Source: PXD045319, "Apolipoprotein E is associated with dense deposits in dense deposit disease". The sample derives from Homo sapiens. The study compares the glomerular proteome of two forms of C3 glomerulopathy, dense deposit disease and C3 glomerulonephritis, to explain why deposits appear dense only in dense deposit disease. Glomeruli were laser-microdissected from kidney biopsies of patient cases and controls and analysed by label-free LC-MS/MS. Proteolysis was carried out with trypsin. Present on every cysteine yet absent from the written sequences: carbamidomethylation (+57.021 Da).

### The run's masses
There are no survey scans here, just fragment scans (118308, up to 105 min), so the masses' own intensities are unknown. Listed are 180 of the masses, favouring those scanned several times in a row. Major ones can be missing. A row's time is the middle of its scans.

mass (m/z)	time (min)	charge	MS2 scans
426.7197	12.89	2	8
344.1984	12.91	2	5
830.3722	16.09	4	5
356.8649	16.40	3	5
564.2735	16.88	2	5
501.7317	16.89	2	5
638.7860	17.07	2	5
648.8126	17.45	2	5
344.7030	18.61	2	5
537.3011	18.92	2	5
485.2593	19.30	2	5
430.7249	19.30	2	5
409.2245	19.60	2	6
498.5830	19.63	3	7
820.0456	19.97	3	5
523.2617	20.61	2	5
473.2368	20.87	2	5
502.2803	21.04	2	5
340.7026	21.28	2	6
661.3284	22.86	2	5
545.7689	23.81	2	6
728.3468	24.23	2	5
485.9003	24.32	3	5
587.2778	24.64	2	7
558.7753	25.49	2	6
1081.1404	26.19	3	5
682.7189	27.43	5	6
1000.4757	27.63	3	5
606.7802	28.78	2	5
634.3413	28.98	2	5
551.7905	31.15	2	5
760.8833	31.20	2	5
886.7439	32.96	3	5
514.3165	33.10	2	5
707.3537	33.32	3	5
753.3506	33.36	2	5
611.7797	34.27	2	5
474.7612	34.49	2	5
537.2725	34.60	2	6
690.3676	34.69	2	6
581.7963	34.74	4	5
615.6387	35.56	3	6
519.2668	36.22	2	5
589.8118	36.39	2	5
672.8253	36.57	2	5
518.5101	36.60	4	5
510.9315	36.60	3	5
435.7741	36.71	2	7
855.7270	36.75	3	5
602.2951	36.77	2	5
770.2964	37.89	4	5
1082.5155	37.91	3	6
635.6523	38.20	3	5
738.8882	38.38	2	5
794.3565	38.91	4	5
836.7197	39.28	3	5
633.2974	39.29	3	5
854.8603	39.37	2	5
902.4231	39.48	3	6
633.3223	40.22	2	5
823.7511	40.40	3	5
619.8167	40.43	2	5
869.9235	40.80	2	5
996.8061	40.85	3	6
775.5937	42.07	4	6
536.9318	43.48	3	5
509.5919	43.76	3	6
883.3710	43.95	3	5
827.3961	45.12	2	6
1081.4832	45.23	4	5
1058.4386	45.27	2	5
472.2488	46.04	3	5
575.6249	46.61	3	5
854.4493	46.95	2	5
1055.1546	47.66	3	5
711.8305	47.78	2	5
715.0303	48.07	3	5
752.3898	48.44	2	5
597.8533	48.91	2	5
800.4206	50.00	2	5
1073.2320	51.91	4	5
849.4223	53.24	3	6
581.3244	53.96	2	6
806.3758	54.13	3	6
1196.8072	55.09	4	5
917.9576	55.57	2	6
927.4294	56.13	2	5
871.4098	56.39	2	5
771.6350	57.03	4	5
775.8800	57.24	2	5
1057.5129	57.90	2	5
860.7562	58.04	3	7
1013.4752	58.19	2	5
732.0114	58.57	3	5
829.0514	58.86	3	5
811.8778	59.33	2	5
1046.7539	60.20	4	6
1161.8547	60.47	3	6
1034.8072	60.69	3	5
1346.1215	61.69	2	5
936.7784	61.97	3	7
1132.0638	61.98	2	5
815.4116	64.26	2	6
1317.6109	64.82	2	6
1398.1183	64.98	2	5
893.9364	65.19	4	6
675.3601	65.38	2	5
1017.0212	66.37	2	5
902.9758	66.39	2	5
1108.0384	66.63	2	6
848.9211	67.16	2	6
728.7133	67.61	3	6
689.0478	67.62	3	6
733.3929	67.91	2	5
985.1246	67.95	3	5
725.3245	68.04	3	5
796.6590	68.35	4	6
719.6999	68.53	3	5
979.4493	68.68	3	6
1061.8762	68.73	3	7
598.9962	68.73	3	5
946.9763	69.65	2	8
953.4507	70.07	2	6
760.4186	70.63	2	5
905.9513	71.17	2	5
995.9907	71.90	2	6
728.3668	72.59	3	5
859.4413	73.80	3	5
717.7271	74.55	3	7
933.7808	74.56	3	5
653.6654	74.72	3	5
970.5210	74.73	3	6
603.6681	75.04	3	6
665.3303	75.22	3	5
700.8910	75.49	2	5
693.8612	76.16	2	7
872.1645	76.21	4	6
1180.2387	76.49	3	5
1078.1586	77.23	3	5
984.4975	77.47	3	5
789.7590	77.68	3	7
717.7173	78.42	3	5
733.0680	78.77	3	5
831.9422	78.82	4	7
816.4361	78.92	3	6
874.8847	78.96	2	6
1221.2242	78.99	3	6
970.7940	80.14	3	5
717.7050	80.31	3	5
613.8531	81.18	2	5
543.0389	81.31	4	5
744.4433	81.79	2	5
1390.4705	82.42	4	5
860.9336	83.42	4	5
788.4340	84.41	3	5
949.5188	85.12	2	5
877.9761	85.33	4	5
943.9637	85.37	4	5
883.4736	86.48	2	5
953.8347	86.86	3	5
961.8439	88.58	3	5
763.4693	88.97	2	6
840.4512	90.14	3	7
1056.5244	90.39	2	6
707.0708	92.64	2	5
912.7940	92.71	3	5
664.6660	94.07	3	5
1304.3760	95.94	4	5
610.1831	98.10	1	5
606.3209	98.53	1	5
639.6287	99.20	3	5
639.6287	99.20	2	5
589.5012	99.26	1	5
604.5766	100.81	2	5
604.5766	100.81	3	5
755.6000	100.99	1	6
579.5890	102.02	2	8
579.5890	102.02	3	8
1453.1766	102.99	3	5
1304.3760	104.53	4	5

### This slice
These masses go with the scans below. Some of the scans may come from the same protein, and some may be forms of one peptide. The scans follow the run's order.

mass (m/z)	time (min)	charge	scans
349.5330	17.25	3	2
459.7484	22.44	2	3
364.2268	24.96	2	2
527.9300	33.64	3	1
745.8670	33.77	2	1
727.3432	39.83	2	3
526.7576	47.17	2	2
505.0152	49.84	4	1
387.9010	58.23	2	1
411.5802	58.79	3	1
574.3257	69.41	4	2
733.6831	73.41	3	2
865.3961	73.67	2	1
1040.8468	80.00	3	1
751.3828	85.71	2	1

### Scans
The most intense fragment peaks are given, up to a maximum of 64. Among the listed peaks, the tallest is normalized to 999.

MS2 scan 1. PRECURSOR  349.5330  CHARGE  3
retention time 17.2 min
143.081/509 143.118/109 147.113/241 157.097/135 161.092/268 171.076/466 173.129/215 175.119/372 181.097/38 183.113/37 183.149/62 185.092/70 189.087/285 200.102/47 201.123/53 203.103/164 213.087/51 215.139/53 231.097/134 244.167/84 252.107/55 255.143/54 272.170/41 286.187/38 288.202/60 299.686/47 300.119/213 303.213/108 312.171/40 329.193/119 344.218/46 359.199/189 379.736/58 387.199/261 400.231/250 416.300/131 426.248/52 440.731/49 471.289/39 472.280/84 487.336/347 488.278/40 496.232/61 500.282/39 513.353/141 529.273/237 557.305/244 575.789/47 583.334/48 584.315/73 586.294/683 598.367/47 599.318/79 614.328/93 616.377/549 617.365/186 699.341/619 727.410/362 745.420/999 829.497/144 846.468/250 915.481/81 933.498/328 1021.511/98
Peak labels:
147.11: y_1
173.13: a_2
183.11: b_2-H2O
201.12: b_2
286.19: y_2-NH3
299.69: y_5-H2O^2+
303.21: y_2
416.30: y_3
487.34: y_4
598.37: y_5-H2O
616.38: y_5
727.41: y_6-H2O
745.42: y_6
846.47: y_7
915.48: y_8-H2O
933.50: y_8
Suggested sequence: ISTEEAIRK (99%)
From: Desmoplakin (DSP, P15924)

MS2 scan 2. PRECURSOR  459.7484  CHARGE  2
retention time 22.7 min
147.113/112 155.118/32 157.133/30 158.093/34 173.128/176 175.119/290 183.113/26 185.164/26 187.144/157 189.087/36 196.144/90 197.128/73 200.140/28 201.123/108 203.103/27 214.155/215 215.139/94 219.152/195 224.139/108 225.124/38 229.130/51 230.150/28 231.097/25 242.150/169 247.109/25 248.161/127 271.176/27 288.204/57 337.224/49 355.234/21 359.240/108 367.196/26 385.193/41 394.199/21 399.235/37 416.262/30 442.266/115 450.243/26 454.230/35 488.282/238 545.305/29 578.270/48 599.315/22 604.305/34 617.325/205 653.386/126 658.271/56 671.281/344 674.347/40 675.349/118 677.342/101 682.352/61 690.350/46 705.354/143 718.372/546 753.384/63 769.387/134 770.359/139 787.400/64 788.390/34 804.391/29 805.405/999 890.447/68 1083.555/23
Relative to scan 1, the neutral mass is about 128.09 Da lighter. Recurring here: scan 1's b_2. Moved by the same mass: scan 1's y_2 to 175.12 (y_1 here), y_3 to 288.20 (y_2 here), y_4 to 359.24 (y_3 here), y_5 to 488.28 (y_4 here), y_6 to 617.33 (y_5 here).
Peak labels:
158.09: y_1-NH3
173.13: a_2
175.12: y_1
183.11: b_2-H2O
189.09: ST internal
201.12: b_2
203.10: TE-CO internal
231.10: TE internal
271.18: y_2-NH3
288.20: y_2
359.24: y_3
394.20: y_7-H2O^2+
488.28: y_4
599.32: y_5-H2O
617.33: y_5
718.37: y_6
787.40: y_7-H2O
805.41: y_7
Suggested sequence: ISTEEAIR (99%)
From: Desmoplakin (DSP, P15924)

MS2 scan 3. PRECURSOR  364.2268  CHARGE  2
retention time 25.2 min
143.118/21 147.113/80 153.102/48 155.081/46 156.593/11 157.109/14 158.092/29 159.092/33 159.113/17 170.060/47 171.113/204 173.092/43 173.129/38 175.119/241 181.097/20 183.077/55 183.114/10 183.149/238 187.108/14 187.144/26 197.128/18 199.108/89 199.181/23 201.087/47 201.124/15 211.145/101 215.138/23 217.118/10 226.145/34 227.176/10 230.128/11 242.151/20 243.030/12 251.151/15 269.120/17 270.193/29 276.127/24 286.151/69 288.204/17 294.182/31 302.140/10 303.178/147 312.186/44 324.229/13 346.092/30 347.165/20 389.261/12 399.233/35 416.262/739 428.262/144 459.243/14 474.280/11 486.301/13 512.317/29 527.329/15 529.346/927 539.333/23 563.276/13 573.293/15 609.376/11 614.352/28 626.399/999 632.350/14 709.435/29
Peak labels:
157.11: y_1-H2O
158.09: y_1-NH3
175.12: y_1
183.15: a_2
211.15: b_2
242.15: LGA internal
286.15: y_3-NH3
294.18: b_3-H2O
303.18: y_3
399.23: y_4-NH3
416.26: y_4
Suggested sequence: LPTLGAR (85%)
From: Periaxin (PRX, Q9BXM0)

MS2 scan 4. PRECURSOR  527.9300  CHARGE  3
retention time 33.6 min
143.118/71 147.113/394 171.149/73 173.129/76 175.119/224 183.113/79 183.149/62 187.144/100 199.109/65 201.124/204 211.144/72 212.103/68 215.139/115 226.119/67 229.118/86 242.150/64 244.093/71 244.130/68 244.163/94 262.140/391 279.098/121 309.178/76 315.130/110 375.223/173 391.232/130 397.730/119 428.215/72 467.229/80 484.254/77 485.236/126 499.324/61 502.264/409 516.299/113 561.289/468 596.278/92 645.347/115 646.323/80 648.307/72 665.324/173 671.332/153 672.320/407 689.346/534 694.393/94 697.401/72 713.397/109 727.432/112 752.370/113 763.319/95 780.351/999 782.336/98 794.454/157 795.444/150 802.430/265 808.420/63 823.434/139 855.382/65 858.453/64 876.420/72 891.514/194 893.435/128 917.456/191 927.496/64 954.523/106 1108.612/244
Peak labels:
147.11: y_1
201.12: DI-CO internal
229.12: DI internal
242.15: IQ internal
244.09: QD internal
244.13: y_2-H2O
262.14: y_2
279.10: YD internal
315.13: QDA internal
375.22: y_3
428.22: IQDA internal
484.25: b_5-H2O
485.24: b_5-NH3
502.26: b_5
561.29: y_5
596.28: y_10-NH3^2+
648.31: y_11^2+
665.32: b_6
671.33: y_6-H2O
672.32: y_6-NH3
689.35: y_6
763.32: b_7-NH3
780.35: b_7
802.43: y_7
893.44: b_8
917.46: y_8
Suggested sequence: KTGSQYDIQDAIDK (99%)
From: Desmoplakin (DSP, P15924)

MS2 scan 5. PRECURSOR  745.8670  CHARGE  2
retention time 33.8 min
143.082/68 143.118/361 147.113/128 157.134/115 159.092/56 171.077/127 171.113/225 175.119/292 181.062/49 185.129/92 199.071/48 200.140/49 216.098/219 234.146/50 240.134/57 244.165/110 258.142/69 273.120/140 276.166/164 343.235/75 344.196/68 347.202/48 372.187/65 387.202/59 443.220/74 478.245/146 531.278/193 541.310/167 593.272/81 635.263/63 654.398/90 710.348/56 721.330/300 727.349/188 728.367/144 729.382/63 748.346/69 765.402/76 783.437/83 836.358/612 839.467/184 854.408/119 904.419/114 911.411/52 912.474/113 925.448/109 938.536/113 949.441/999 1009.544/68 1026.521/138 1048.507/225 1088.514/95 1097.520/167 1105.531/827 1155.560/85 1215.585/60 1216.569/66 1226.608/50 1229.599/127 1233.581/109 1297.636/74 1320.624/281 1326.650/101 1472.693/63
Peak labels:
143.12: a_2
171.11: b_2
175.12: y_1
216.10: SQ internal
240.13: b_3-H2O
258.14: b_3
273.12: SQG internal
276.17: y_2
347.20: y_3
372.19: VSQG internal
443.22: b_5
478.25: y_4
593.27: y_5
710.35: y_13^2+
721.33: y_6
836.36: y_7
949.44: y_8
1048.51: y_9
1088.51: y_10-NH3
1105.53: y_10
1216.57: y_11-NH3
1233.58: y_11
1320.62: y_12
Suggested sequence: AVSQGVIDQDMATR (99%)
From: Desmoplakin (DSP, P15924)

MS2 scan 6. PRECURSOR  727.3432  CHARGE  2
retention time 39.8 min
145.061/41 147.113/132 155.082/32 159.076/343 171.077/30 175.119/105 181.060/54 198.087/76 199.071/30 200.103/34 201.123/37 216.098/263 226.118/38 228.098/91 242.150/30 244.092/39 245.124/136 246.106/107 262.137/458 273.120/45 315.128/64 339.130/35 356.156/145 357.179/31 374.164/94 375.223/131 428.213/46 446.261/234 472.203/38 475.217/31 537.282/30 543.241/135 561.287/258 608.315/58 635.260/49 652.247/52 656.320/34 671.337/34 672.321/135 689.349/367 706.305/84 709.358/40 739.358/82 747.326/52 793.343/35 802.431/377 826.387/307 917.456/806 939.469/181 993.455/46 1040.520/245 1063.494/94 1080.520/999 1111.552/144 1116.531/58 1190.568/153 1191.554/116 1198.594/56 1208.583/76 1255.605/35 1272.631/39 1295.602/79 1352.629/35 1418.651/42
Compared with scan 4, the neutral mass is about 128.10 Da lighter. Recurring here: scan 4's y_1, y_2, y_3, y_5, y_6, y_7 and y_8. Moved by the same mass: scan 4's b_5 to 374.16 (b_4 here).
Peak labels:
145.06: GS internal
147.11: y_1
159.08: b_2
198.09: SQ-H2O internal
216.10: SQ internal
228.10: b_3-H2O
242.15: IQ internal
244.09: QD internal
246.11: b_3
262.14: y_2
273.12: GSQ internal
315.13: QDA internal
356.16: b_4-H2O
357.18: DIQ internal
374.16: b_4
375.22: y_3
428.21: IQDA internal
446.26: y_4
472.20: DIQD internal
561.29: y_5
671.34: y_6-H2O
672.32: y_6-NH3
689.35: y_6
747.33: b_7-H2O
802.43: y_7
917.46: y_8
1063.49: y_9-NH3
1080.52: y_9
1190.57: y_10-H2O
1191.55: y_10-NH3
1208.58: y_10
1295.60: y_11
1352.63: y_12
Suggested sequence: TGSQYDIQDAIDK (99%)
From: Desmoplakin (DSP, P15924)

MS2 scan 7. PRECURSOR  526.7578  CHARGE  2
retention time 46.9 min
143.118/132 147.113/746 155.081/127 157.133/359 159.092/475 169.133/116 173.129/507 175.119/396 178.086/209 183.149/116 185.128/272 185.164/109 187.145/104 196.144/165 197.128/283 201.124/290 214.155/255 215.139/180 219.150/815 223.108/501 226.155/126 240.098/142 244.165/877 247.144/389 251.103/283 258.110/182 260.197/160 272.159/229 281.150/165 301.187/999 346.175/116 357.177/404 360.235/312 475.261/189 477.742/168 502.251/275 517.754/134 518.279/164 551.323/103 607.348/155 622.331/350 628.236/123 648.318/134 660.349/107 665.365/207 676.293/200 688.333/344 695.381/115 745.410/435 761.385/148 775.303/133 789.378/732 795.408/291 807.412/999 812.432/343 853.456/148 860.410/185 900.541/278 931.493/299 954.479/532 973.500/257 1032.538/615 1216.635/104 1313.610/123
Peak labels:
147.11: y_1
240.10: b_2-H2O
258.11: b_2
260.20: y_2
517.75: precursor-H2O^2+
607.35: y_5
628.24: b_6-H2O
775.30: b_7-H2O
795.41: y_7
Suggested sequence: QEGMEAFLK (60%)
From: Carboxypeptidase M (CPM, P14384), if the peptide is right

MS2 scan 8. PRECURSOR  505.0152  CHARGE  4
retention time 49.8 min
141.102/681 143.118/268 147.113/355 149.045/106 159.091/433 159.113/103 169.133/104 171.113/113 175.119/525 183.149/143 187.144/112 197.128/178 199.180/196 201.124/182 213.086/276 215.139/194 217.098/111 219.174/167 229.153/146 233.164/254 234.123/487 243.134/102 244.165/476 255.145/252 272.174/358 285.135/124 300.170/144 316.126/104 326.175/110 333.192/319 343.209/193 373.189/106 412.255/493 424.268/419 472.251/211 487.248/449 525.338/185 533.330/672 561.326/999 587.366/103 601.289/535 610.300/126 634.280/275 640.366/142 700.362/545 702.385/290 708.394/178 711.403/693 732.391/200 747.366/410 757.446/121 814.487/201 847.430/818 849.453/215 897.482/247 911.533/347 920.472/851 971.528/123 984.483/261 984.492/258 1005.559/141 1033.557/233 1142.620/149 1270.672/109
Peak labels:
175.12: y_1
255.15: y_2-NH3
272.17: y_2
343.21: y_3
424.27: b_4
472.25: y_4
533.33: a_5
561.33: b_5
601.29: y_5
610.30: PDIHF internal
700.36: y_6
708.39: b_6
847.43: y_7
920.47: b_8
984.49: y_8
1005.56: a_9
1033.56: b_9
Suggested sequence: RPLGHFPDIHFVEEAPR (99%)
From: Arachidonate 12-lipoxygenase, 12R-type (ALOX12B, O75342)
Apparently also in the isolation window: IWADIPAPK [z=2] - y_1 147.11, y_2 244.17, b_2 300.17, y_4 412.26, y_5 525.34, y_6 640.37, y_7 711.40, y_8 897.48

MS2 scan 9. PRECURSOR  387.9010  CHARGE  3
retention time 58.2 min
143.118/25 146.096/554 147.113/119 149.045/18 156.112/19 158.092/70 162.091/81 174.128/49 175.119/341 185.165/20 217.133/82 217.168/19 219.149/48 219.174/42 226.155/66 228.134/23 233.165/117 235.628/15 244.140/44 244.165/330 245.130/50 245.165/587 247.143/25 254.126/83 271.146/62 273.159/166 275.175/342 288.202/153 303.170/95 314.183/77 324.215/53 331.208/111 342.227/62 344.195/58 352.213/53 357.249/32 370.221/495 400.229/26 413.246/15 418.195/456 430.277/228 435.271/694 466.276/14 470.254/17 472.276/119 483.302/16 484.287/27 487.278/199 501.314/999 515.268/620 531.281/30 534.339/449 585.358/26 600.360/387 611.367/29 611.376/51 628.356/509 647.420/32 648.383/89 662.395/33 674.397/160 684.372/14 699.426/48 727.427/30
Peak labels:
158.09: y_1-NH3
175.12: y_1
254.13: b_2-NH3
288.20: y_2
324.22: y_5^2+
435.27: y_3
487.28: a_4
515.27: b_4
534.34: y_4
600.36: a_5
628.36: b_5
647.42: y_5
699.43: a_6
727.43: b_6
Suggested sequence: NRPFLVFIR (99%)
From: Antithrombin-III (SERPINC1, P01008)

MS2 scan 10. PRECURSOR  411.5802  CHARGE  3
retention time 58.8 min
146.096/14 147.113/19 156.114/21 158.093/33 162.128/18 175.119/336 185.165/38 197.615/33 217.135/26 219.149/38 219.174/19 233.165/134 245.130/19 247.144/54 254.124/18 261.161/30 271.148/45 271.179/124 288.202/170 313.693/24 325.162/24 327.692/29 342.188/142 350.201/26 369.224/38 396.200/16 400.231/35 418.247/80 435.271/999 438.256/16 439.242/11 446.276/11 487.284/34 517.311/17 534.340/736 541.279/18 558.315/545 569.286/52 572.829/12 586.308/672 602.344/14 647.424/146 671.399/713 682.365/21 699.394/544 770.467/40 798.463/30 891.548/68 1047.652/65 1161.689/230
Against scan 9, this peptide measures about 71.04 Da heavier. Shared peaks include that scan's y_1, y_2, y_3, y_4 and y_5. Shifted by that mass: that scan's b_4 to 586.31 (b_5 here), b_5 to 699.39 (b_6 here), b_6 to 798.46 (b_7 here).
Peak labels:
158.09: a_2
175.12: y_1
217.14: PF-CO internal
219.15: VF-CO internal
233.17: FL-CO internal
245.13: PF internal
247.14: VF internal
261.16: FL internal
271.18: y_2-NH3
288.20: y_2
325.16: b_3-NH3
342.19: b_3
350.20: b_6^2+
418.25: y_3-NH3
435.27: y_3
439.24: b_4
446.28: y_7^2+
517.31: y_4-NH3
534.34: y_4
558.32: a_5
569.29: b_5-NH3
572.83: y_9-NH3^2+
586.31: b_5
647.42: y_5
671.40: a_6
682.37: b_6-NH3
699.39: b_6
770.47: a_7
798.46: b_7
891.55: y_7
1047.65: y_8
1161.69: y_9
Suggested sequence: ANRPFLVFIR (99%)
From: Antithrombin-III (SERPINC1, P01008)

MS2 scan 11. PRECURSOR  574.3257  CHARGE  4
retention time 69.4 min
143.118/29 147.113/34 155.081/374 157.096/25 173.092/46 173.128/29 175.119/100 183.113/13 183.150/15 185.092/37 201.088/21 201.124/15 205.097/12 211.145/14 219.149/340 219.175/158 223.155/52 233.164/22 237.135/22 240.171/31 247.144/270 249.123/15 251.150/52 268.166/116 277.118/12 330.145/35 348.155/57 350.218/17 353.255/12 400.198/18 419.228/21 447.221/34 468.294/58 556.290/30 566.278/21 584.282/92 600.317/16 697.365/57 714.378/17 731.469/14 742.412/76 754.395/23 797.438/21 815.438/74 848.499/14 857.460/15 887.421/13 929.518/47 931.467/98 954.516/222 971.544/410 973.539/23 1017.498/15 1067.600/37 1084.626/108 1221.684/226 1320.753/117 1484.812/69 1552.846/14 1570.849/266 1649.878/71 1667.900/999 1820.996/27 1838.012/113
Peak labels:
155.08: PG internal
157.10: PS-CO internal
175.12: y_1
183.15: LP-CO internal
185.09: PS internal
211.15: LP internal
219.15: a_2
223.16: HI-CO internal
237.14: VH internal
247.14: b_2
251.15: HI internal
268.17: LPG internal
330.15: PSY-H2O internal
348.16: PSY internal
350.22: VHI internal
400.20: YVH internal
447.22: PSYV internal
468.29: y_4
584.28: PSYVH internal
697.37: PSYVHI internal
742.41: y_12^2+
857.46: y_7-NH3
954.52: y_8-NH3
971.54: y_8
1067.60: y_9-NH3
1084.63: y_9
1221.68: y_10
1320.75: y_11
1552.85: y_13-H2O
1570.85: y_13
1649.88: y_14-H2O
1667.90: y_14
1821.00: y_16-NH3
1838.01: y_16
Suggested sequence: VFLPGLPSYVHIPSYRPPVR (99%)
From: Arachidonate 12-lipoxygenase, 12R-type (ALOX12B, O75342)

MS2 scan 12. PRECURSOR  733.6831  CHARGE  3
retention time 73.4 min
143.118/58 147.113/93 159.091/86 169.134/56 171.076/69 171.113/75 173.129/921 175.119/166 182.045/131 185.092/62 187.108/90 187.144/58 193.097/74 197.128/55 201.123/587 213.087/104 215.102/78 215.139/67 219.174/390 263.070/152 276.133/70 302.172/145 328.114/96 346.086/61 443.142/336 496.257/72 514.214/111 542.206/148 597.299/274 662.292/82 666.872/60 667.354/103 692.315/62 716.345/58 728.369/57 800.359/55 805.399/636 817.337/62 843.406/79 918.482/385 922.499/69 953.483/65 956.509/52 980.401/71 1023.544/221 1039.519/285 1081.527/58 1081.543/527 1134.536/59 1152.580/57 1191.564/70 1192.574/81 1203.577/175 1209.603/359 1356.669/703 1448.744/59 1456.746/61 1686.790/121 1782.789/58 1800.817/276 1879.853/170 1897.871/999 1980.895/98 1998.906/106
Peak labels:
173.13: a_2
175.12: y_1
185.09: PD-CO internal
187.11: DV-CO internal
187.14: LT-CO internal
197.13: LT-H2O internal
201.12: b_2
213.09: PD internal
215.10: DV internal
215.14: LT internal
276.13: FQ internal
302.17: b_3
328.11: PDD internal
346.09: DDD internal
443.14: PDDD internal
496.26: y_4
542.21: PDDDV internal
597.30: y_5
716.35: y_6-H2O
728.37: y_12^2+
805.40: y_7
843.41: y_14^2+
918.48: y_8
1081.54: y_9
1192.57: y_10-NH3
1209.60: y_10
1356.67: y_11
1800.82: y_15
1879.85: y_16-H2O
1897.87: y_16
1980.90: y_17-H2O
1998.91: y_17
Suggested sequence: SLTPDDDVFQYLAHTYASR (99%)
From: Carboxypeptidase M (CPM, P14384)

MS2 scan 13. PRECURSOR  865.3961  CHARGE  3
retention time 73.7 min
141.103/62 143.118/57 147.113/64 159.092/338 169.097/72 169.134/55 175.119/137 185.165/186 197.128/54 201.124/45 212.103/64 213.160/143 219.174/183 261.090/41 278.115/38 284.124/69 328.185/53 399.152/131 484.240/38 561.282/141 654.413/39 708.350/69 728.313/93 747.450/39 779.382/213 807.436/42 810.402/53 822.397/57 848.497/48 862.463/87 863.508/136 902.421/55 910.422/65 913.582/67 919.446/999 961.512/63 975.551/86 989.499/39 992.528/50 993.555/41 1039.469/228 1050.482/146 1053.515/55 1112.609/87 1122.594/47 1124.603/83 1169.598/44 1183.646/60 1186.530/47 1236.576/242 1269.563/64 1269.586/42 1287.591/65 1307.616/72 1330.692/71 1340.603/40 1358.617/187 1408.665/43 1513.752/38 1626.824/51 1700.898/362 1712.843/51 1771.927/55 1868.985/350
Peak labels:
141.10: PA-CO internal
159.09: imm W
169.10: PA internal
175.12: y_1
212.10: PN internal
261.09: ME internal
561.28: y_5
708.35: y_6
779.38: b_8
822.40: y_7
902.42: y_8-NH3
910.42: b_9
919.45: y_8
1039.47: b_10
1050.48: y_9
1186.53: b_11
1236.58: y_10
1269.56: b_12-H2O
1287.59: b_12
1307.62: y_11
1340.60: b_13-H2O
1358.62: b_13
1408.67: y_12
Suggested sequence: HAAVNTGQMEFTAWMPNFPASMR (99%)
From: Arachidonate 12-lipoxygenase, 12R-type (ALOX12B, O75342)

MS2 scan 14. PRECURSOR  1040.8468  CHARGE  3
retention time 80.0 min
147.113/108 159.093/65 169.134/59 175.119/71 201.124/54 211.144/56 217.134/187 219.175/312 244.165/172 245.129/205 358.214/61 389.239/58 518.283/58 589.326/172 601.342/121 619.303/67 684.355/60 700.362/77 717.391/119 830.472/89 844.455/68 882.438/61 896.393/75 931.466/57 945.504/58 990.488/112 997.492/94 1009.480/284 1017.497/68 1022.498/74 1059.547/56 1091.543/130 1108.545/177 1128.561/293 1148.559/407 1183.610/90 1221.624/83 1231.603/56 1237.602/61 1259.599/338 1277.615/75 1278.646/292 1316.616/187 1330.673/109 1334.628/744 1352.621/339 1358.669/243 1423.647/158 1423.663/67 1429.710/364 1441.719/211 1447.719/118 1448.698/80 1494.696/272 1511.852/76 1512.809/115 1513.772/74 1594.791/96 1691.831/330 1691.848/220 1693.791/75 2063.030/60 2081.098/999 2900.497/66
Peak labels:
147.11: y_1
201.12: VT internal
211.14: b_2
217.13: FP-CO internal
245.13: FP internal
358.21: PFL internal
389.24: y_3
518.28: y_4
589.33: y_5
601.34: b_5
700.36: y_6-NH3
717.39: y_6
830.47: y_7
931.47: y_17^2+
990.49: y_8
1091.54: y_9
1128.56: b_10
1148.56: y_10
1231.60: a_11
1259.60: b_11
1277.62: y_11
1316.62: y_12-H2O
1330.67: a_12
1334.63: y_12
1358.67: b_12
1429.71: b_13
1447.72: y_13
1594.79: y_14
1691.83: y_15
Suggested sequence: IPDKFPVTDDMVAPFLGEGTCLQAELEK (99%)
From: Arachidonate 12-lipoxygenase, 12R-type (ALOX12B, O75342)

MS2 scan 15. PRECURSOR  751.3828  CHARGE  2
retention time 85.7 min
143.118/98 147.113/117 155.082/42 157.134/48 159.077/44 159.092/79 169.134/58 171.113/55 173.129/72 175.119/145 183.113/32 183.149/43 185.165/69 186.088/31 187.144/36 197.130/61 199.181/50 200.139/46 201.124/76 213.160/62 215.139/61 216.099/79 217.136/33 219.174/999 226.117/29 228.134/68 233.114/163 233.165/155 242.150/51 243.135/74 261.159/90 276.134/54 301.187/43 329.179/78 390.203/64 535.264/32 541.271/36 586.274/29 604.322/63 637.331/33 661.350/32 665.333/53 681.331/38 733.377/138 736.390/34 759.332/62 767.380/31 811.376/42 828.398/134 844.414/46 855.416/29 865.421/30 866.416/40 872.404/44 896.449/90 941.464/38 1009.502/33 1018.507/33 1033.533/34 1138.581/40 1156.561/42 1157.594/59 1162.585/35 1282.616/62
Peak labels:
233.11: y_2
233.17: a_2
261.16: b_2
390.20: b_3
637.33: a_5
665.33: b_5
811.38: b_6-NH3
828.40: b_6
941.46: b_7
1156.56: b_10
Suggested sequence: FLEFQYLTGGLVD (99%)
From: Desmoplakin (DSP, P15924)

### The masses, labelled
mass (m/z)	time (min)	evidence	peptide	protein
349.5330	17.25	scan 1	ISTEEAIRK	DSP
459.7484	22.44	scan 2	ISTEEAIR	DSP
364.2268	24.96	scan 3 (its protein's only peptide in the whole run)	LPTLGAR	PRX (rests on one peptide)
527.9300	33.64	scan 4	KTGSQYDIQDAIDK	DSP
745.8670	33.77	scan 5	AVSQGVIDQDMATR	DSP
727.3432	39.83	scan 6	TGSQYDIQDAIDK	DSP
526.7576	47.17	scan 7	QEGMEAFLK (uncertain)	CPM, if the peptide is right
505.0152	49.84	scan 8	RPLGHFPDIHFVEEAPR	ALOX12B
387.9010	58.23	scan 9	NRPFLVFIR	SERPINC1
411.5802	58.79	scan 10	ANRPFLVFIR	SERPINC1
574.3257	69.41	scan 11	VFLPGLPSYVHIPSYRPPVR	ALOX12B
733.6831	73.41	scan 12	SLTPDDDVFQYLAHTYASR	CPM
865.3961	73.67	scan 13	HAAVNTGQMEFTAWMPNFPASMR	ALOX12B
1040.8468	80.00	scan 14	IPDKFPVTDDMVAPFLGEGTCLQAELEK	ALOX12B
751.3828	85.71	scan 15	FLEFQYLTGGLVD	DSP

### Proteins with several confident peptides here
- Scans 1, 2, 4, 5, 6 and 15: 6 peptides of Desmoplakin (DSP, P15924). These scans cover residues 2523-2536, 2674-2687, 2726-2738 and 2745-2753 of its 2871 residues.
- Scans 8, 11, 13 and 14: 4 peptides of Arachidonate 12-lipoxygenase, 12R-type (ALOX12B, O75342). These scans cover residues 148-167, 283-310, 578-600 and 643-659 of its 701 residues.
- Scans 9 and 10: 2 peptides of Antithrombin-III (SERPINC1, P01008). These scans cover residues 436-445 of its 464 residues.